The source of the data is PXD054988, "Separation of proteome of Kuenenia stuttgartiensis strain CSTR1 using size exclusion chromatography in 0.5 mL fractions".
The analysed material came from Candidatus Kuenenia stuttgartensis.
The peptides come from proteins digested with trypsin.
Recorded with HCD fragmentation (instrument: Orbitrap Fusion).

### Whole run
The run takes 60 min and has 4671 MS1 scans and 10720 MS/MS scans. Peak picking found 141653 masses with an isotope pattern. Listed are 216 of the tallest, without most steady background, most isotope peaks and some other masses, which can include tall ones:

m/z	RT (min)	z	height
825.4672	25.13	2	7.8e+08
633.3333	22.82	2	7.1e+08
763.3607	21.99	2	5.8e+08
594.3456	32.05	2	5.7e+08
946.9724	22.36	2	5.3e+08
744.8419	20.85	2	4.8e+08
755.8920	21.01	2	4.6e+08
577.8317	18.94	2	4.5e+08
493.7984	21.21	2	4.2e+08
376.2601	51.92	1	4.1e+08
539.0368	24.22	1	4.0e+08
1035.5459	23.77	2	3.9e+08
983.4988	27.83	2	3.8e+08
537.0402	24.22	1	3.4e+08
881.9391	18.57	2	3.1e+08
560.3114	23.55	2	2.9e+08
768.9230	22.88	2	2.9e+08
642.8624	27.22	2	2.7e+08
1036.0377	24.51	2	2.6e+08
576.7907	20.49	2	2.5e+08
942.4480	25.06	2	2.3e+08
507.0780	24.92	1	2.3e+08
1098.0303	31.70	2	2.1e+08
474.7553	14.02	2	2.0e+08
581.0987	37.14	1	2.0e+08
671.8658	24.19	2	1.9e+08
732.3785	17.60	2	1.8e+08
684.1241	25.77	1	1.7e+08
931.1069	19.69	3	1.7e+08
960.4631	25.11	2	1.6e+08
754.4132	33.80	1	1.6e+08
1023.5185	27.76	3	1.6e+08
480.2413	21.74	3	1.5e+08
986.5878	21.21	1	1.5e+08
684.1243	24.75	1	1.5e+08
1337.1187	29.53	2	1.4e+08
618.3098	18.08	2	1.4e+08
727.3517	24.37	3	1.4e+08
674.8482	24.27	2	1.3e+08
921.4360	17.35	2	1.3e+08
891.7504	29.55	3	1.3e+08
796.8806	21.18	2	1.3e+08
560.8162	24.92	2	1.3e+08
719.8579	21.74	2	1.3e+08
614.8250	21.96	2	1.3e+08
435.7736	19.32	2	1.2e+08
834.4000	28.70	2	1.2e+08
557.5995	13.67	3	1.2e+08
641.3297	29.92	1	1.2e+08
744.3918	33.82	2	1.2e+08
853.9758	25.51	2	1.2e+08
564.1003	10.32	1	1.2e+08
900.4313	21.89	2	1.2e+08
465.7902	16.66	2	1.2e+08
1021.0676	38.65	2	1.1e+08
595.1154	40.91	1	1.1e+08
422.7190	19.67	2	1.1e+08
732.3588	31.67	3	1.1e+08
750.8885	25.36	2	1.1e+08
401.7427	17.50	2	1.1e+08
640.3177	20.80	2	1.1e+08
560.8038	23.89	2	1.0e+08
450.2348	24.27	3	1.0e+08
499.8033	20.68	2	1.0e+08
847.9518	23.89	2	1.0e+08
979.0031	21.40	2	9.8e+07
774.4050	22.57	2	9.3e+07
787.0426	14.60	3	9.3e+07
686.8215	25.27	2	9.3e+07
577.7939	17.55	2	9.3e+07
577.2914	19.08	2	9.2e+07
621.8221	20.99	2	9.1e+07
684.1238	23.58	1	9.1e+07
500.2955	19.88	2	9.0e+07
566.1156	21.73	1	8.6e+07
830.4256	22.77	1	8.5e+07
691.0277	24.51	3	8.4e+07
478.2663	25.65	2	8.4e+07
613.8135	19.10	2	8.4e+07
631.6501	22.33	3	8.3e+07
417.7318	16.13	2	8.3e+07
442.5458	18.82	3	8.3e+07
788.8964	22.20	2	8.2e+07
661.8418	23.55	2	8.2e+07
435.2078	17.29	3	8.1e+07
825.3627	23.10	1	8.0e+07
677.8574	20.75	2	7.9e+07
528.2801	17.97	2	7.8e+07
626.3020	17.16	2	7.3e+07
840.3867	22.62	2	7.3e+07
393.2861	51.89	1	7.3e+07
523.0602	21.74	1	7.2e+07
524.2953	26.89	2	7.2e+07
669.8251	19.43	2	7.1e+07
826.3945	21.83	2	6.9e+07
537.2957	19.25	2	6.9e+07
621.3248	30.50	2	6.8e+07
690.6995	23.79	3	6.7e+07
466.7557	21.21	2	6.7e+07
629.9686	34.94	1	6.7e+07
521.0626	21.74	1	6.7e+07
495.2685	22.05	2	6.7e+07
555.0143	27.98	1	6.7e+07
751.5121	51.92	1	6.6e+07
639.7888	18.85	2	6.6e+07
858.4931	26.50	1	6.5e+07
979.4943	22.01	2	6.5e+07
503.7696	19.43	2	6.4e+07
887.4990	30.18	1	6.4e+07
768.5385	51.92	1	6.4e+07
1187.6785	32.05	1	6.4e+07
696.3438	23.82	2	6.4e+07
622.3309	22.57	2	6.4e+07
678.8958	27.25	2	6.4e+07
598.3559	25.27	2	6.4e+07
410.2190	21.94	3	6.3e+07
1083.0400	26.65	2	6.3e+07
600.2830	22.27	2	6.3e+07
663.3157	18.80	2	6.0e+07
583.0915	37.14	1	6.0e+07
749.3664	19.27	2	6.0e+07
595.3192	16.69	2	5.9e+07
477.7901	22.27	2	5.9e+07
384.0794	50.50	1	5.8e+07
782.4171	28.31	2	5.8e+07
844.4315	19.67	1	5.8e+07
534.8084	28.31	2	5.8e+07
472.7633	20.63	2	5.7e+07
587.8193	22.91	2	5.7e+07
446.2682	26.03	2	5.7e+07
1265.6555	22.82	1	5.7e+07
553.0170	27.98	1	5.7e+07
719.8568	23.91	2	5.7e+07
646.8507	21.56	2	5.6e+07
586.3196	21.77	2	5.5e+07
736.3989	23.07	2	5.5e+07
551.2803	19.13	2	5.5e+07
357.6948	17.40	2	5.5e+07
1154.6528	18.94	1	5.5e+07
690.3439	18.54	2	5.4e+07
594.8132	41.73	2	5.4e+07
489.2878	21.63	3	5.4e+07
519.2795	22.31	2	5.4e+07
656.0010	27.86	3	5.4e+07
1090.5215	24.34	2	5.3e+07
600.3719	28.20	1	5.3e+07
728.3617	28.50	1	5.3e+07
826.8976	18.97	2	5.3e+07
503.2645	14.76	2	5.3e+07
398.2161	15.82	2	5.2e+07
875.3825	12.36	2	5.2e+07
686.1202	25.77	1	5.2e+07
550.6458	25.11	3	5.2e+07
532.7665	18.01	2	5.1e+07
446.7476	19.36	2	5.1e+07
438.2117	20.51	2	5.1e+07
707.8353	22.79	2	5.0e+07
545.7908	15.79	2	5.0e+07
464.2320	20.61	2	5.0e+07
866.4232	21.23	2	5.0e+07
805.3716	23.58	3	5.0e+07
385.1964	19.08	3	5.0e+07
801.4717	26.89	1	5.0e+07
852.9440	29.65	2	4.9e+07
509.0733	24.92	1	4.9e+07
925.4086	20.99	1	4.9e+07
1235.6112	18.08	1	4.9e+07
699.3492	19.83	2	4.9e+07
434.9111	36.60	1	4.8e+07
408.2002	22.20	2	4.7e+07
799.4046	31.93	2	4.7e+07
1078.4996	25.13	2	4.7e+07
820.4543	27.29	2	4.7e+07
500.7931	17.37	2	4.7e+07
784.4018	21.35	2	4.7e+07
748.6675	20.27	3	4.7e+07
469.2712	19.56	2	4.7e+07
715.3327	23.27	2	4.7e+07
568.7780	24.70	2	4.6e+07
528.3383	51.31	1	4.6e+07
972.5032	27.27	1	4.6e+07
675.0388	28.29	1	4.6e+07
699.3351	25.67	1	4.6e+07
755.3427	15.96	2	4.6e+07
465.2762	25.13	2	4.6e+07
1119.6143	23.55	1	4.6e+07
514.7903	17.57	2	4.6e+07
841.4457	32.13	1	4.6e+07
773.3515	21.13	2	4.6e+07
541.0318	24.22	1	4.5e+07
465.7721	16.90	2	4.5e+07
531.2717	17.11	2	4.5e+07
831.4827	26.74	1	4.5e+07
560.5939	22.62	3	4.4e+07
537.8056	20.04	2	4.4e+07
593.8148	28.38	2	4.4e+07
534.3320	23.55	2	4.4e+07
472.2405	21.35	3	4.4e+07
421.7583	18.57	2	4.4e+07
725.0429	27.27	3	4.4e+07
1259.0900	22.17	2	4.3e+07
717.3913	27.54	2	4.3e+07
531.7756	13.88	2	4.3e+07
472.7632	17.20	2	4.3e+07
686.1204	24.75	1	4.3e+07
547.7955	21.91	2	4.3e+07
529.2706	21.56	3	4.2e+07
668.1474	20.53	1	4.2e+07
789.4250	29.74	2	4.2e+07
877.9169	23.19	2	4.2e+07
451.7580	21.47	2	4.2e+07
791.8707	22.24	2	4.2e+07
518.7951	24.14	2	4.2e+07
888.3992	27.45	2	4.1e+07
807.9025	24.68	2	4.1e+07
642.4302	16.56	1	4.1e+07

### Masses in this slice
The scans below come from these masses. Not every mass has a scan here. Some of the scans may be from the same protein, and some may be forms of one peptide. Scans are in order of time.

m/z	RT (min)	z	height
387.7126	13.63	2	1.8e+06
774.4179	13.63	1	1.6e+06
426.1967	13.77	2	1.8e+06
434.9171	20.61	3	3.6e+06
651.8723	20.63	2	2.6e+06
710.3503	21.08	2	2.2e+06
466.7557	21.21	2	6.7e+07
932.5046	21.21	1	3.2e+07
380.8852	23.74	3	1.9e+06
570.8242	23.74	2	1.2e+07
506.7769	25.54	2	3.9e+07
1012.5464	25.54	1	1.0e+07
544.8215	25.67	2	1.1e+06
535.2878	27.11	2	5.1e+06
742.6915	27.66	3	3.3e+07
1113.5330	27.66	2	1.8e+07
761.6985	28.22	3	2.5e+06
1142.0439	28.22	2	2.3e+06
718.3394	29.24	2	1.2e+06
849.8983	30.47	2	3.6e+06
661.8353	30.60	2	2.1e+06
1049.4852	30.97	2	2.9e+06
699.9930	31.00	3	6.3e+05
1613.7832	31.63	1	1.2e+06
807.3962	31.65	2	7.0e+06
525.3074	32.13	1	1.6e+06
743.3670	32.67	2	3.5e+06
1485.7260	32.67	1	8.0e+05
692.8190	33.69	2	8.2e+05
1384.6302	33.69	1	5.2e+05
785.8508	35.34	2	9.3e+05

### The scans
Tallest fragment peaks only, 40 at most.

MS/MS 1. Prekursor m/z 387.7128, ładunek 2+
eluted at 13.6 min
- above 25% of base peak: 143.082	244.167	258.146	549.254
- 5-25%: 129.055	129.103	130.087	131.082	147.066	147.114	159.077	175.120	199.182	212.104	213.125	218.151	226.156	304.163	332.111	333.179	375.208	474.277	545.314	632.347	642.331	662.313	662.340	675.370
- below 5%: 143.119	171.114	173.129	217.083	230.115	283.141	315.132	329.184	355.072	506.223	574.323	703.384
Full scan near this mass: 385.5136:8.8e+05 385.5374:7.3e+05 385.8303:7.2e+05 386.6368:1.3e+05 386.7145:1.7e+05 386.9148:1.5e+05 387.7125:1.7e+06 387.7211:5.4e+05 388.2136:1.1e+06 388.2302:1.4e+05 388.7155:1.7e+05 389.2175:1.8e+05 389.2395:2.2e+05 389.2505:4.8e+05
Match: AASAVMPK, 99%
From: Glutamate synthase (NADPH) large chain (KsCSTR_24380, Q1Q3W5, Kuenenia stuttgartiensis)
Ions assigned: 129.10 (y1-H2O+) | 130.09 (y1-NH3+) | 131.08 (internal AS-CO) | 143.08 (b2+) | 143.12 (internal AV-CO) | 147.11 (y1+) | 159.08 (internal AS) | 171.11 (internal AV) | 212.10 (b3-H2O+) | 226.16 (y2-H2O+) | 230.12 (b3+) | 244.17 (y2+) | 258.15 (internal SAV) | 283.14 (b4-H2O+) | 329.18 (internal ASAV) | 375.21 (y3+) | 474.28 (y4+) | 545.31 (y5+) | 632.35 (y6+) | 703.38 (y7+)

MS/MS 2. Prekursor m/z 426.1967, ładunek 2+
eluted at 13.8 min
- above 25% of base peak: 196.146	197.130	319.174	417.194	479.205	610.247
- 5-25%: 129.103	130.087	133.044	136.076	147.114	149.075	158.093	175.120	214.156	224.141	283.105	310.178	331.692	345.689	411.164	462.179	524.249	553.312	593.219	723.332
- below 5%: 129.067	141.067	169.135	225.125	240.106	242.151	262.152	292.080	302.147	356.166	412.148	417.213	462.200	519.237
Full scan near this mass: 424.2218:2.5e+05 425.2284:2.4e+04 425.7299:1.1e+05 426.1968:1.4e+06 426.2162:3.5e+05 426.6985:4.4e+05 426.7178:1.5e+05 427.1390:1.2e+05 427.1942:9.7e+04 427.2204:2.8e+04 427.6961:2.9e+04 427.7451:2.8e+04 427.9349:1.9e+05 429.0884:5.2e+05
Match: QLMC[+57.0215]GSR, 99%
From: Glutamate synthase (NADPH) large chain (KsCSTR_24380, Q1Q3W5, Kuenenia stuttgartiensis)
Ions assigned: 133.04 (immonium C(cam)) | 158.09 (y1-NH3+) | 175.12 (y1+) | 214.16 (a2+) | 224.14 (b2-H2O+) | 225.13 (b2-NH3+) | 240.11 (y4++) | 242.15 (b2+) | 262.15 (y2+) | 292.08 (internal MC[+57.0215]) | 302.15 (y3-NH3+) | 319.17 (y3+) | 356.17 (b3-NH3+) | 417.19 (precursor-H2O++) | 462.18 (y4-NH3+) | 479.21 (y4+) | 593.22 (y5-NH3+) | 610.25 (y5+) | 723.33 (y6+)

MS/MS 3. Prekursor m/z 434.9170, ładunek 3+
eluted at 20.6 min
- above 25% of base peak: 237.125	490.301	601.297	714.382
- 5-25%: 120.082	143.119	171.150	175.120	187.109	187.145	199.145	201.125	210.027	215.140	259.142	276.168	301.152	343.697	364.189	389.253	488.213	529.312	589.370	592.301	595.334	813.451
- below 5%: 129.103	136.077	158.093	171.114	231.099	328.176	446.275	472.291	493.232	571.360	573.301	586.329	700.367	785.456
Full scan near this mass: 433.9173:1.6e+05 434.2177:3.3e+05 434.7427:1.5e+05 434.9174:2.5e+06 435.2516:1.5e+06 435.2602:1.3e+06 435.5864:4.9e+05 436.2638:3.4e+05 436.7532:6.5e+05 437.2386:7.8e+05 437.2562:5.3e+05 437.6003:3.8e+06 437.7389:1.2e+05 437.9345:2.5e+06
Match: ITRDDIVTLTR, 99%
From: Glutamate synthase (NADPH) large chain (KsCSTR_24380, Q1Q3W5, Kuenenia stuttgartiensis)
Ions assigned: 158.09 (y1-NH3+) | 175.12 (y1+) | 187.15 (a2+) | 201.13 (internal VT) | 215.14 (b2+) | 259.14 (y2-NH3+) | 276.17 (y2+) | 301.15 (b5++) | 389.25 (y3+) | 472.29 (y4-H2O+) | 488.21 (internal TRDD) | 490.30 (y4+) | 571.36 (y5-H2O+) | 573.30 (a5+) | 586.33 (y10-H2O++) | 589.37 (y5+) | 595.33 (y10++) | 601.30 (b5+) | 714.38 (b6+) | 785.46 (a7+) | 813.45 (b7+)

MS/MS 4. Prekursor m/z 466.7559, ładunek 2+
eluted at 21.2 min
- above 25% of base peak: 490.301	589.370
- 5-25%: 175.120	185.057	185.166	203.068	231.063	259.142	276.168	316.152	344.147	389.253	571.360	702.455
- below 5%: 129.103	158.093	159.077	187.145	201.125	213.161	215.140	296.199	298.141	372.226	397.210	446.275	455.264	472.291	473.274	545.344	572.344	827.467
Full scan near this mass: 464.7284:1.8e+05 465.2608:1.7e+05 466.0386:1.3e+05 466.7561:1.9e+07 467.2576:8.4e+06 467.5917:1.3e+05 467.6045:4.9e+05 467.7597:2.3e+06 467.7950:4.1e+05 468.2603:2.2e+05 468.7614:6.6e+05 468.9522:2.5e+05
Relative to scan 3, the neutral mass is about 370.23 Da lighter. Recurring here: that scan's y1+, y2+, y3+, y4+ and y5+. Moved by the same mass: scan 3's b5+ to 231.06 (b2+ here), b6+ to 344.15 (b3+ here).
Match: DDIVTLTR, 99%
From: Glutamate synthase (NADPH) large chain (KsCSTR_24380, Q1Q3W5, Kuenenia stuttgartiensis)
Ions assigned: 158.09 (y1-NH3+) | 175.12 (y1+) | 185.17 (internal IV-CO) | 187.15 (internal TL-CO) | 201.13 (internal VT) | 203.07 (a2+) | 213.16 (internal IV) | 215.14 (internal TL) | 231.06 (b2+) | 259.14 (y2-NH3+) | 276.17 (y2+) | 316.15 (a3+) | 344.15 (b3+) | 372.23 (y3-NH3+) | 389.25 (y3+) | 472.29 (y4-H2O+) | 473.27 (y4-NH3+) | 490.30 (y4+) | 571.36 (y5-H2O+) | 572.34 (y5-NH3+) | 589.37 (y5+) | 702.46 (y6+)

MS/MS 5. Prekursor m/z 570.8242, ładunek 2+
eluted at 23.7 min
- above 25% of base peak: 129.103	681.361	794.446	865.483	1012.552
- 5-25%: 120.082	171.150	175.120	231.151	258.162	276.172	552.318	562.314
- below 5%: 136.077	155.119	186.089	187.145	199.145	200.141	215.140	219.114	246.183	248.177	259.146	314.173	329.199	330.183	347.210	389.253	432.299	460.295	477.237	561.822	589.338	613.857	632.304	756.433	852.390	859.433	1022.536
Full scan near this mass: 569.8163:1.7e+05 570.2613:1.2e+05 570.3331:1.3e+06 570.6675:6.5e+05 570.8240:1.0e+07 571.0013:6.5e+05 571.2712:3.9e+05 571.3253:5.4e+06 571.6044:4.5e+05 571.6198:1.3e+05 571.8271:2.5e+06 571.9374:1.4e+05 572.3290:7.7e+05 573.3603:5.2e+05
Match: KFALEYITR, 99%
From: Glutamate synthase (NADPH) large chain (KsCSTR_24380, Q1Q3W5, Kuenenia stuttgartiensis)
Ions assigned: 120.08 (immonium F) | 136.08 (immonium Y) | 175.12 (y1+) | 187.15 (internal IT-CO) | 215.14 (internal IT) | 219.11 (internal FA) | 248.18 (a2+) | 258.16 (b2-H2O+) | 259.15 (b2-NH3+) | 276.17 (b2+) | 314.17 (internal ALE) | 329.20 (b3-H2O+) | 330.18 (b3-NH3+) | 347.21 (b3+) | 389.25 (y3+) | 432.30 (a4+) | 460.30 (b4+) | 477.24 (internal ALEY) | 552.32 (y4+) | 561.82 (precursor-H2O++) | 562.31 (precursor-NH3++) | 589.34 (b5+) | 681.36 (y5+) | 794.45 (y6+) | 865.48 (b7+) | 1012.55 (y8+)

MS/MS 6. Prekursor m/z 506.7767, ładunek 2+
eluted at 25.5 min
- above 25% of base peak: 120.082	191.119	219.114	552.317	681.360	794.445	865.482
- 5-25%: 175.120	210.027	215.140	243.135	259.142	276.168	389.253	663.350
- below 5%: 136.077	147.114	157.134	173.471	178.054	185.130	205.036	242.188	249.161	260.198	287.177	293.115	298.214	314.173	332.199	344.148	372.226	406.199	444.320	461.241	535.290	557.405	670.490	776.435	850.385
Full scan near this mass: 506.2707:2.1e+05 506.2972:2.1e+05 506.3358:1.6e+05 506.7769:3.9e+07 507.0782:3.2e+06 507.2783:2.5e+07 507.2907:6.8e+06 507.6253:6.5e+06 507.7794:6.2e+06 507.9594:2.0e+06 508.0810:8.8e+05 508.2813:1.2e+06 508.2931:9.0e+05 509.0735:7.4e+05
Compared with scan 5, the neutral mass is about 128.10 Da lighter. Recurring here: scan 5's y1+, y3+, y4+, y5+ and y6+. Shifted by that mass: scan 5's b3+ to 219.11 (b2+ here), b4+ to 332.20 (b3+ here), b5+ to 461.24 (b4+ here).
Match: FALEYITR, 99%
From: Glutamate synthase (NADPH) large chain (KsCSTR_24380, Q1Q3W5, Kuenenia stuttgartiensis)
Ions assigned: 120.08 (immonium F) | 136.08 (immonium Y) | 157.13 (internal AL-CO) | 175.12 (y1+) | 185.13 (internal AL) | 191.12 (a2+) | 215.14 (internal IT) | 219.11 (b2+) | 243.14 (internal LE) | 259.14 (y2-NH3+) | 276.17 (y2+) | 293.12 (internal EY) | 314.17 (internal ALE) | 332.20 (b3+) | 372.23 (y3-NH3+) | 389.25 (y3+) | 406.20 (internal LEY) | 461.24 (b4+) | 535.29 (y4-NH3+) | 552.32 (y4+) | 663.35 (y5-H2O+) | 681.36 (y5+) | 776.44 (y6-H2O+) | 794.45 (y6+) | 865.48 (y7+)

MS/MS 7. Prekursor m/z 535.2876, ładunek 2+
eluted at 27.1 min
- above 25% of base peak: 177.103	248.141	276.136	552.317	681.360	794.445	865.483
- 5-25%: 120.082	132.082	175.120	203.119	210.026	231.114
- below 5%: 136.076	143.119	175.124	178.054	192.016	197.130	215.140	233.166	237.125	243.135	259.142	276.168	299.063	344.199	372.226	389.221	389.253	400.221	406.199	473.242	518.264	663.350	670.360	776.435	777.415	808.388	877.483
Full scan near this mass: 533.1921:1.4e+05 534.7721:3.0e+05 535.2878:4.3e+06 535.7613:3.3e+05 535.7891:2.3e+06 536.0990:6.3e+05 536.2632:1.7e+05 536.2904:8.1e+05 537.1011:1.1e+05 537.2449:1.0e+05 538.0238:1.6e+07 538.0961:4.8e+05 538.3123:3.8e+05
Relative to scan 6, this peptide measures about 57.02 Da heavier. Shared peaks include scan 6's y1+, y2+, y3+, y4+, y5+, y6+ and y7+. Moved by the same mass: that scan's b2+ to 276.14, b3+ to 389.22, b4+ to 518.26.
Match: [+57.0215]-FALEYITR, 85%
From: Glutamate synthase (NADPH) large chain (KsCSTR_24380, Q1Q3W5, Kuenenia stuttgartiensis)
Ions assigned: 120.08 (immonium F) | 136.08 (immonium Y) | 175.12 (y1+) | 177.10 (a1+) | 197.13 (internal IT-H2O) | 215.14 (internal IT) | 243.14 (internal LE) | 248.14 (a2+) | 259.14 (y2-NH3+) | 276.14 (b2+) | 276.17 (y2+) | 372.23 (y3-NH3+) | 389.22 (b3+) | 389.25 (y3+) | 406.20 (internal LEY) | 518.26 (b4+) | 552.32 (y4+) | 663.35 (y5-H2O+) | 681.36 (y5+) | 776.44 (y6-H2O+) | 777.42 (y6-NH3+) | 794.45 (y6+) | 865.48 (y7+)

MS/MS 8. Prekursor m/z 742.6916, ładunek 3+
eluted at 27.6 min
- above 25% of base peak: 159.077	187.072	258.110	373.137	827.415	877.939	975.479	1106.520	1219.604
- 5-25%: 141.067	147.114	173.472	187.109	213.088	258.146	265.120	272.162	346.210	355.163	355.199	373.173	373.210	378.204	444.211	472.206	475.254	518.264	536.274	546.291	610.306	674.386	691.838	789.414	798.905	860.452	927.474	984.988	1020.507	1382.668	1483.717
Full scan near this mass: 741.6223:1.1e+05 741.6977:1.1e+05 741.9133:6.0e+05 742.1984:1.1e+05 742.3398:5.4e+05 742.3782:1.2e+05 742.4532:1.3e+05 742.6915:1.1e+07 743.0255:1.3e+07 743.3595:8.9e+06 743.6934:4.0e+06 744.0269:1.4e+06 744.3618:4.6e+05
Match: DAADVTGITYIMDADKAEAQK, 99%
From: Glutamate synthase (NADPH) large chain (KsCSTR_24380, Q1Q3W5, Kuenenia stuttgartiensis)
Ions assigned: 147.11 (y1+) | 159.08 (a2+) | 187.07 (b2+) | 258.11 (b3+) | 258.15 (y2-NH3+) | 265.12 (internal TY) | 272.16 (internal TGI) | 346.21 (y3+) | 373.14 (b4+) | 373.17 (internal DVTG) | 373.21 (internal TGIT) | 378.20 (internal ITY) | 444.21 (a5+) | 472.21 (b5+) | 475.25 (y4+) | 546.29 (y5+) | 610.31 (y11++) | 674.39 (y6+) | 691.84 (y12++) | 789.41 (y7+) | 798.91 (y14++) | 827.42 (y15++) | 860.45 (y8+) | 877.94 (y16++) | 927.47 (y17++) | 975.48 (y9+) | 984.99 (y18++) | 1020.51 (y19++) | 1106.52 (y10+) | 1219.60 (y11+) | 1382.67 (y12+) | 1483.72 (y13+)

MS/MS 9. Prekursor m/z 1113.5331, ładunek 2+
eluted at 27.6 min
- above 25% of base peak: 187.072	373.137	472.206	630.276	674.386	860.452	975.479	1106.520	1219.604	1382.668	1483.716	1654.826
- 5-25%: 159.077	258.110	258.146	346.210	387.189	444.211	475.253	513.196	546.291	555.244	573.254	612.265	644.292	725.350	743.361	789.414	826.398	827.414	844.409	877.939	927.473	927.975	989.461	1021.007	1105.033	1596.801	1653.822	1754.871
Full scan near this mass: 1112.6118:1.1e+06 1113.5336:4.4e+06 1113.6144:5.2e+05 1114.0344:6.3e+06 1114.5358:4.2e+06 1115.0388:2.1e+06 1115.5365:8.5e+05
The same neutral mass as scan 8, at another charge and at about the same time. Recurring here: scan 8's y9+, y10+, y11+, y12+, y13+, y15++, y16++ and y17++.
Match: DAADVTGITYIMDADKAEAQK, 99%
From: Glutamate synthase (NADPH) large chain (KsCSTR_24380, Q1Q3W5, Kuenenia stuttgartiensis)
Ions assigned: 159.08 (a2+) | 187.07 (b2+) | 258.11 (b3+) | 258.15 (y2-NH3+) | 346.21 (y3+) | 373.14 (b4+) | 387.19 (internal ADVT) | 444.21 (a5+) | 472.21 (b5+) | 475.25 (y4+) | 546.29 (y5+) | 555.24 (b6-H2O+) | 573.25 (b6+) | 612.27 (b7-H2O+) | 630.28 (b7+) | 674.39 (y6+) | 725.35 (b8-H2O+) | 743.36 (b8+) | 789.41 (y7+) | 826.40 (b9-H2O+) | 827.41 (y15++) | 844.41 (b9+) | 860.45 (y8+) | 877.94 (y16++) | 927.47 (y17++) | 927.98 (y17++ 13C) | 975.48 (y9+) | 989.46 (b10-H2O+) | 1105.03 (precursor-NH3++) | 1106.52 (y10+) | 1219.60 (y11+) | 1382.67 (y12+) | 1483.72 (y13+) | 1596.80 (y14+) | 1653.82 (y15+) | 1654.83 (y15+ 13C) | 1754.87 (y16+)

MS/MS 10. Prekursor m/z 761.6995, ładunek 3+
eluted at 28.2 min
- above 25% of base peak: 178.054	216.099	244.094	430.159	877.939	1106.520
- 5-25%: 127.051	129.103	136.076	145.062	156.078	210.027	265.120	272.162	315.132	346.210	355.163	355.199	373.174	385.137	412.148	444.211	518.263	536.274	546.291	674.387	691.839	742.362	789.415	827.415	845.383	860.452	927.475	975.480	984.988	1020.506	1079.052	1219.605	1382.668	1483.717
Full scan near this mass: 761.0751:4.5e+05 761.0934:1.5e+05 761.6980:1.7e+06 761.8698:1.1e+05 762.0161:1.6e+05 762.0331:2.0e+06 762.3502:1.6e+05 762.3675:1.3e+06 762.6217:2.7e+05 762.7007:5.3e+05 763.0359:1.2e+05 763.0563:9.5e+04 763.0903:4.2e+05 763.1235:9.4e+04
Compared with scan 8, this peptide measures about 57.02 Da heavier. The peaks in common include that scan's y12+, y12++, y13+, y15++, y16++, y17++, y18++ and y19++. Moved by the same mass: scan 8's b2+ to 244.09, b3+ to 315.13, b4+ to 430.16.
Match: [+57.0215]-DAADVTGITYIMDADKAEAQK, 60%; alternatively D[+57.0215]AADVTGITYIMDADKAEAQK, 5%
From: Glutamate synthase (NADPH) large chain (KsCSTR_24380, Q1Q3W5, Kuenenia stuttgartiensis), if the peptide is right
Ions assigned, taking the likeliest candidate: 129.10 (y1-H2O+) | 136.08 (immonium Y) | 145.06 (a1+) | 216.10 (a2+) | 244.09 (b2+) | 265.12 (internal TY) | 272.16 (internal TGI) | 315.13 (b3+) | 346.21 (y3+) | 373.17 (internal DVTG) | 412.15 (b4-H2O+) | 430.16 (b4+) | 444.21 (internal DKAE) | 546.29 (y5+) | 674.39 (y6+) | 691.84 (y12++) | 742.36 (y13++) | 789.42 (y7+) | 827.42 (y15++) | 860.45 (y8+) | 877.94 (y16++) | 927.48 (y17++) | 975.48 (y9+) | 984.99 (y18++) | 1020.51 (y19++) | 1106.52 (y10+) | 1219.61 (y11+) | 1382.67 (y12+) | 1483.72 (y13+)

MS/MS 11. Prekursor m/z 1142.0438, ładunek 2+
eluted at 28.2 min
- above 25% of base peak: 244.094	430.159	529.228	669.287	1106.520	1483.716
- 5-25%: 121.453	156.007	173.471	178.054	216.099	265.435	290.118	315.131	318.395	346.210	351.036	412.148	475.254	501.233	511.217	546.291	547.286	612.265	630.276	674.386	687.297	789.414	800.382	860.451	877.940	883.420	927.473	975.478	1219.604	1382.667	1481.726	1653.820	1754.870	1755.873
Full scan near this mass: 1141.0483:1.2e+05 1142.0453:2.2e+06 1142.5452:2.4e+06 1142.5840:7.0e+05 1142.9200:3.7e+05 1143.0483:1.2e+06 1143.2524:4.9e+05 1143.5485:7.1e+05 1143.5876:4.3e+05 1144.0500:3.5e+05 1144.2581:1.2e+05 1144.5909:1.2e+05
Compared with scan 8, this peptide measures about 57.02 Da heavier. Shared peaks include that scan's y8+, y9+, y10+, y11+, y12+, y13+, y16++ and y17++. Moved by the same mass: scan 8's b2+ to 244.09, b3+ to 315.13, b4+ to 430.16, b5+ to 529.23.
Match: [+57.0215]-DAADVTGITYIMDADKAEAQK, 70%
From: Glutamate synthase (NADPH) large chain (KsCSTR_24380, Q1Q3W5, Kuenenia stuttgartiensis), if the peptide is right
Ions assigned: 216.10 (a2+) | 244.09 (b2+) | 315.13 (b3+) | 346.21 (y3+) | 412.15 (b4-H2O+) | 430.16 (b4+) | 475.25 (y4+) | 501.23 (a5+) | 511.22 (b5-H2O+) | 529.23 (b5+) | 546.29 (y5+) | 612.27 (b6-H2O+) | 630.28 (b6+) | 669.29 (b7-H2O+) | 674.39 (y6+) | 687.30 (b7+) | 789.41 (y7+) | 800.38 (b8+) | 860.45 (y8+) | 877.94 (y16++) | 883.42 (b9-H2O+) | 927.47 (y17++) | 975.48 (y9+) | 1106.52 (y10+) | 1219.60 (y11+) | 1382.67 (y12+) | 1483.72 (y13+) | 1653.82 (y15+) | 1754.87 (y16+) | 1755.87 (y16+ 13C)

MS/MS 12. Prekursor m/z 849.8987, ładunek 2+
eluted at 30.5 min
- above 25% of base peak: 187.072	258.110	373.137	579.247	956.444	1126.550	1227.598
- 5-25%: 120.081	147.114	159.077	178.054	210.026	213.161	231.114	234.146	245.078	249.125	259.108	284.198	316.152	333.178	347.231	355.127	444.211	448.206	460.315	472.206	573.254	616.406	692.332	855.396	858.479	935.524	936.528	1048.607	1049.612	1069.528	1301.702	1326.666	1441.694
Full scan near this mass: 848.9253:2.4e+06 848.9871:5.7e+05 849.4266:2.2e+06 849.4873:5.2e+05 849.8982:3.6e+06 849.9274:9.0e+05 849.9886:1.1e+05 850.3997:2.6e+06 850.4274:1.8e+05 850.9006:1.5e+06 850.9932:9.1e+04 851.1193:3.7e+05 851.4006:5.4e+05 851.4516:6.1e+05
Compared with scan 9, this peptide measures about 527.27 Da lighter. Recurring here: that scan's b2+, b3+, b4+, b5+ and b6+. Moved by the same mass: that scan's y6+ to 147.11 (y1+ here), y8+ to 333.18 (y3+ here), y9+ to 448.21 (y4+ here), y10+ to 579.25 (y5+ here), y11+ to 692.33 (y6+ here).
Match: DAADVTGITYIMDADK, 99%
From: Glutamate synthase (NADPH) large chain (KsCSTR_24380, Q1Q3W5, Kuenenia stuttgartiensis)
Ions assigned: 147.11 (y1+) | 159.08 (a2+) | 187.07 (b2+) | 258.11 (b3+) | 316.15 (y3-NH3+) | 333.18 (y3+) | 355.13 (b4-H2O+) | 373.14 (b4+) | 444.21 (a5+) | 448.21 (y4+) | 472.21 (b5+) | 573.25 (b6+) | 579.25 (y5+) | 692.33 (y6+) | 855.40 (y7+) | 956.44 (y8+) | 1069.53 (y9+) | 1126.55 (y10+) | 1227.60 (y11+) | 1326.67 (y12+) | 1441.69 (y13+)
Looks chimeric with: EFDEQLGFDGVILSK/2 at m/z 848.93, with 234.15 (y2+) | 347.23 (y3+) | 460.32 (y4+) | 616.41 (y6+) | 935.52 (y9+) | 1048.61 (y10+)

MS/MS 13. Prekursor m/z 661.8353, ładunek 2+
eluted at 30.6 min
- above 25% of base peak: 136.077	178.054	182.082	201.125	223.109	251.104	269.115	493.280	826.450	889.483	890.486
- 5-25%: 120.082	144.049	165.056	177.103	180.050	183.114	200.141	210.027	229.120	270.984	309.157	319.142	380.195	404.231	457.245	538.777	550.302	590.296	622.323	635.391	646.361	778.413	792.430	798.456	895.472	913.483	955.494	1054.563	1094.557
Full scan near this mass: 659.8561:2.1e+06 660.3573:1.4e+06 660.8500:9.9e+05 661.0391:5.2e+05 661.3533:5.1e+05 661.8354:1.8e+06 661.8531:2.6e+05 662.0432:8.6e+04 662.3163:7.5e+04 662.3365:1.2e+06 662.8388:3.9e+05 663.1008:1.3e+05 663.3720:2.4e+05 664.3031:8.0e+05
Match: EVPPNALGLYSY, 80%
From: Glutamate synthase (NADPH) large chain (KsCSTR_24380, Q1Q3W5, Kuenenia stuttgartiensis), if the peptide is right
Ions assigned: 136.08 (immonium Y) | 182.08 (y1+) | 201.13 (a2+) | 229.12 (b2+) | 251.10 (y2-H2O+) | 269.12 (y2+) | 309.16 (internal PPN) | 380.20 (internal PPNA) | 493.28 (internal PPNAL) | 550.30 (internal PPNALG) | 590.30 (b6-H2O+) | 778.41 (b8+) | 1054.56 (b10+) | 1094.56 (y10+)

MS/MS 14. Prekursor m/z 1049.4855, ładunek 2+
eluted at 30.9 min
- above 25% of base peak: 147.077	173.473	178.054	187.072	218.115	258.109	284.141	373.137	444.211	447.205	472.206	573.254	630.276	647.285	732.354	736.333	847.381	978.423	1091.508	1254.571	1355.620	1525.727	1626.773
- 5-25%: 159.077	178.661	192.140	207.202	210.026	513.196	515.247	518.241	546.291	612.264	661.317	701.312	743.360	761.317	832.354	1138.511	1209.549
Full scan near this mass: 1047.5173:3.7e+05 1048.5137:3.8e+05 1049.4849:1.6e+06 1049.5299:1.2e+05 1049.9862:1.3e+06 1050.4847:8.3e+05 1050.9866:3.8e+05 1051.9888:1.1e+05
Compared with scan 9, the neutral mass is about 128.10 Da lighter. Recurring here: scan 9's b2+, b3+, b4+, b5+, b6+, b7+ and b8+. Moved by the same mass: scan 9's y3+ to 218.12 (y2+ here), y6+ to 546.29 (y5+ here), y7+ to 661.32 (y6+ here), y8+ to 732.35 (y7+ here), y9+ to 847.38 (y8+ here).
Match: DAADVTGITYIMDADKAEAQ, 99%
From: Glutamate synthase (NADPH) large chain (KsCSTR_24380, Q1Q3W5, Kuenenia stuttgartiensis)
Ions assigned: 147.08 (y1+) | 159.08 (a2+) | 187.07 (b2+) | 218.12 (y2+) | 258.11 (b3+) | 373.14 (b4+) | 444.21 (a5+) | 472.21 (b5+) | 546.29 (y5+) | 573.25 (b6+) | 612.26 (b7-H2O+) | 630.28 (b7+) | 661.32 (y6+) | 732.35 (y7+) | 743.36 (b8+) | 847.38 (y8+) | 978.42 (y9+) | 1091.51 (y10+) | 1254.57 (y11+) | 1355.62 (y12+) | 1525.73 (y14+) | 1626.77 (y15+)

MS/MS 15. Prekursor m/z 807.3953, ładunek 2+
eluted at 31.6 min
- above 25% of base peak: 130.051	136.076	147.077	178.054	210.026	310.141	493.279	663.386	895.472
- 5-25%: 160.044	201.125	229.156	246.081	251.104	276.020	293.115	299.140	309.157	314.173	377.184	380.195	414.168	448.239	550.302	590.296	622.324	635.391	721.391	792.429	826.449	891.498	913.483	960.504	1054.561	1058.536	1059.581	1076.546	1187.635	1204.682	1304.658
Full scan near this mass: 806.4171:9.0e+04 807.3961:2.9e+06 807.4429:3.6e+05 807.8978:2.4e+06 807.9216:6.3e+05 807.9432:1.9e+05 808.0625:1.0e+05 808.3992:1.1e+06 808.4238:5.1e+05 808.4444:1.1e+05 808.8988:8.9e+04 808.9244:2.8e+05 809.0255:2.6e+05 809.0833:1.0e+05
Match: EVPPNALGLYSYYQ, 90%
From: Glutamate synthase (NADPH) large chain (KsCSTR_24380, Q1Q3W5, Kuenenia stuttgartiensis)
Ions assigned: 130.05 (y1-NH3+) | 136.08 (immonium Y) | 147.08 (y1+) | 201.13 (a2+) | 251.10 (internal YS) | 293.12 (y2-NH3+) | 309.16 (internal PPN) | 310.14 (y2+) | 380.20 (internal PPNA) | 414.17 (internal YSY) | 493.28 (internal PPNAL) | 550.30 (internal PPNALG) | 590.30 (b6-H2O+) | 721.39 (b7+) | 891.50 (b9+) | 1054.56 (b10+) | 1304.66 (b12+)

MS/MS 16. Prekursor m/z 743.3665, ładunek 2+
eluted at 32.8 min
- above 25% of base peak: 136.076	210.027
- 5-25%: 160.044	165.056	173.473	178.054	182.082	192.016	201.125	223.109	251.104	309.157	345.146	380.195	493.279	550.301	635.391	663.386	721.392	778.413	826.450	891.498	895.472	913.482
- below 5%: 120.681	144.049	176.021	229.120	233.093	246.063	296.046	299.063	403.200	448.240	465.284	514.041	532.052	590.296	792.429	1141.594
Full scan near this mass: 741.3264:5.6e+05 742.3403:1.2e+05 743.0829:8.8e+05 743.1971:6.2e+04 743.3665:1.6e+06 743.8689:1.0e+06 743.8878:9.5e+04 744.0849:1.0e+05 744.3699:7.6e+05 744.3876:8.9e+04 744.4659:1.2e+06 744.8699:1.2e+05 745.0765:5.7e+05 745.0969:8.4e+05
Compared with scan 15, the neutral mass is about 128.06 Da lighter. Recurring here: that scan's b7+ and b9+. Moved by the same mass: that scan's y2+ to 182.08 (y1+ here).
Match: EVPPNALGLYSYY, 99%
From: Glutamate synthase (NADPH) large chain (KsCSTR_24380, Q1Q3W5, Kuenenia stuttgartiensis)
Ions assigned: 136.08 (immonium Y) | 182.08 (y1+) | 201.13 (a2+) | 229.12 (b2+) | 309.16 (internal PPN) | 345.15 (y2+) | 380.20 (internal PPNA) | 493.28 (internal PPNAL) | 550.30 (internal PPNALG) | 590.30 (b6-H2O+) | 721.39 (b7+) | 778.41 (b8+) | 891.50 (b9+) | 1141.59 (b11+)

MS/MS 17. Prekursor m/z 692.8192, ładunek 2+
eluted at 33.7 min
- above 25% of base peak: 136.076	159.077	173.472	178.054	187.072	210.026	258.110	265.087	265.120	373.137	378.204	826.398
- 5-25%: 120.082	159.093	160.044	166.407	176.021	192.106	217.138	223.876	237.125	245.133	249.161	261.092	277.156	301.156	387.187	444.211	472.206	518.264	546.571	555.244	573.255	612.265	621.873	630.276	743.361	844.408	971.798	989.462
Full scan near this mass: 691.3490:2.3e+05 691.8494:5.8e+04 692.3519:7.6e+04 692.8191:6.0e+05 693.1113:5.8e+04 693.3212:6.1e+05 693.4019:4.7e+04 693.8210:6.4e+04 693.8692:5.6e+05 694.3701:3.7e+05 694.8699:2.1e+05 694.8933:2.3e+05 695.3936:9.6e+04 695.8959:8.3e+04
Relative to scan 12, the neutral mass is about 314.16 Da lighter. The peaks in common include scan 12's b2+, b3+, b4+, b5+ and b6+. Moved by the same mass: that scan's y5+ to 265.09 (y2+ here).
Match: DAADVTGITYIMD, 99%
From: Glutamate synthase (NADPH) large chain (KsCSTR_24380, Q1Q3W5, Kuenenia stuttgartiensis)
Ions assigned: 136.08 (immonium Y) | 159.08 (a2+) | 187.07 (b2+) | 217.14 (internal IM-CO) | 237.13 (internal TY-CO) | 245.13 (internal IM) | 249.16 (internal YI-CO) | 258.11 (b3+) | 265.09 (y2+) | 265.12 (internal TY) | 277.16 (internal YI) | 373.14 (b4+) | 378.20 (internal ITY) | 387.19 (internal ADVT) | 444.21 (a5+) | 472.21 (b5+) | 555.24 (b6-H2O+) | 573.26 (b6+) | 612.27 (b7-H2O+) | 630.28 (b7+) | 743.36 (b8+) | 826.40 (b9-H2O+) | 844.41 (b9+) | 989.46 (b10-H2O+)

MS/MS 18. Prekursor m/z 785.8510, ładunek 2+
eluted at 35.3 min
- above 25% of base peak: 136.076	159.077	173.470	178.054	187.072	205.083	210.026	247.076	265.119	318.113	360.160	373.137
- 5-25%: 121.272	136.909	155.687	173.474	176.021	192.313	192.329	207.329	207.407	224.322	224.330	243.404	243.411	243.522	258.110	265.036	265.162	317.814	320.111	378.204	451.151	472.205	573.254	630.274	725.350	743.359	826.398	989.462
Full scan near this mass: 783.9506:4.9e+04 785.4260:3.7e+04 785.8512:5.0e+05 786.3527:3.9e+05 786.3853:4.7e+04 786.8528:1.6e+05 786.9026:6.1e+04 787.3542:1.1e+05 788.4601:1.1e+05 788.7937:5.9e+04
Relative to scan 12, the neutral mass is about 128.10 Da lighter. The peaks in common include scan 12's b2+, b3+, b4+, b5+ and b6+. Moved by the same mass: that scan's y3+ to 205.08 (y2+ here), y4+ to 320.11 (y3+ here), y5+ to 451.15 (y4+ here).
Match: DAADVTGITYIMDAD, 99%
From: Glutamate synthase (NADPH) large chain (KsCSTR_24380, Q1Q3W5, Kuenenia stuttgartiensis)
Ions assigned: 136.08 (immonium Y) | 159.08 (a2+) | 187.07 (b2+) | 205.08 (y2+) | 247.08 (internal MD) | 258.11 (b3+) | 265.12 (internal TY) | 318.11 (internal MDA) | 320.11 (y3+) | 360.16 (internal IMD) | 373.14 (b4+) | 378.20 (internal ITY) | 451.15 (y4+) | 472.21 (b5+) | 573.25 (b6+) | 630.27 (b7+) | 725.35 (b8-H2O+) | 743.36 (b8+) | 826.40 (b9-H2O+) | 989.46 (b10-H2O+)

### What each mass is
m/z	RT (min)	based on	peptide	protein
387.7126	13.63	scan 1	AASAVMPK	Glutamate synthase (NADPH) large chain (Q1Q3W5)
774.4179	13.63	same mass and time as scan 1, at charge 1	AASAVMPK	Glutamate synthase (NADPH) large chain (Q1Q3W5)
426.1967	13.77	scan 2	QLMC[+57.0215]GSR	Glutamate synthase (NADPH) large chain (Q1Q3W5)
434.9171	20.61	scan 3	ITRDDIVTLTR	Glutamate synthase (NADPH) large chain (Q1Q3W5)
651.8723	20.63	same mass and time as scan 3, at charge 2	ITRDDIVTLTR	Glutamate synthase (NADPH) large chain (Q1Q3W5)
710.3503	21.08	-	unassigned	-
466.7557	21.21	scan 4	DDIVTLTR	Glutamate synthase (NADPH) large chain (Q1Q3W5)
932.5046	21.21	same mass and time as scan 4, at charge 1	DDIVTLTR	Glutamate synthase (NADPH) large chain (Q1Q3W5)
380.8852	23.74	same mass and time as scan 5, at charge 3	KFALEYITR	Glutamate synthase (NADPH) large chain (Q1Q3W5)
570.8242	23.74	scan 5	KFALEYITR	Glutamate synthase (NADPH) large chain (Q1Q3W5)
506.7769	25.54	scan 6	FALEYITR	Glutamate synthase (NADPH) large chain (Q1Q3W5)
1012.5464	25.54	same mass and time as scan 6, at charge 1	FALEYITR	Glutamate synthase (NADPH) large chain (Q1Q3W5)
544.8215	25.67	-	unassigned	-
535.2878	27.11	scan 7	[+57.0215]-FALEYITR	Glutamate synthase (NADPH) large chain (Q1Q3W5)
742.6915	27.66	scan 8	DAADVTGITYIMDADKAEAQK	Glutamate synthase (NADPH) large chain (Q1Q3W5)
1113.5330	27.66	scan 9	DAADVTGITYIMDADKAEAQK	Glutamate synthase (NADPH) large chain (Q1Q3W5)
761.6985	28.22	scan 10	[+57.0215]-DAADVTGITYIMDADKAEAQK (uncertain)	Glutamate synthase (NADPH) large chain (Q1Q3W5), if the peptide is right
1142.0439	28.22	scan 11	[+57.0215]-DAADVTGITYIMDADKAEAQK (uncertain)	Glutamate synthase (NADPH) large chain (Q1Q3W5), if the peptide is right
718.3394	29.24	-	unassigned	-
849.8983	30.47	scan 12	DAADVTGITYIMDADK	Glutamate synthase (NADPH) large chain (Q1Q3W5)
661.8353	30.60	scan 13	EVPPNALGLYSY (uncertain)	Glutamate synthase (NADPH) large chain (Q1Q3W5), if the peptide is right
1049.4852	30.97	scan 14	DAADVTGITYIMDADKAEAQ	Glutamate synthase (NADPH) large chain (Q1Q3W5)
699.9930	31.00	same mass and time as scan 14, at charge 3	DAADVTGITYIMDADKAEAQ	Glutamate synthase (NADPH) large chain (Q1Q3W5)
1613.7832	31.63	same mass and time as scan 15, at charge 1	EVPPNALGLYSYYQ	Glutamate synthase (NADPH) large chain (Q1Q3W5)
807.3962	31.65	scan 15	EVPPNALGLYSYYQ	Glutamate synthase (NADPH) large chain (Q1Q3W5)
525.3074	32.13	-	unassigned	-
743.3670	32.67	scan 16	EVPPNALGLYSYY	Glutamate synthase (NADPH) large chain (Q1Q3W5)
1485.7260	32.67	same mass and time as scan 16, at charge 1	EVPPNALGLYSYY	Glutamate synthase (NADPH) large chain (Q1Q3W5)
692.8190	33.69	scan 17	DAADVTGITYIMD	Glutamate synthase (NADPH) large chain (Q1Q3W5)
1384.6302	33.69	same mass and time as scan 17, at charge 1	DAADVTGITYIMD	Glutamate synthase (NADPH) large chain (Q1Q3W5)
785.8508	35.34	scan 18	DAADVTGITYIMDAD	Glutamate synthase (NADPH) large chain (Q1Q3W5)

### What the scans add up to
- Scans 1, 2, 3, 4, 5, 6, 7, 8, 9, 12, 14, 15, 16, 17 and 18: 13 peptides of Glutamate synthase (NADPH) large chain (KsCSTR_24380, Q1Q3W5, Kuenenia stuttgartiensis). These scans cover residues 456-469, 477-521 and 561-568 of its 579 residues. Scans 10, 11 and 13 may belong here too.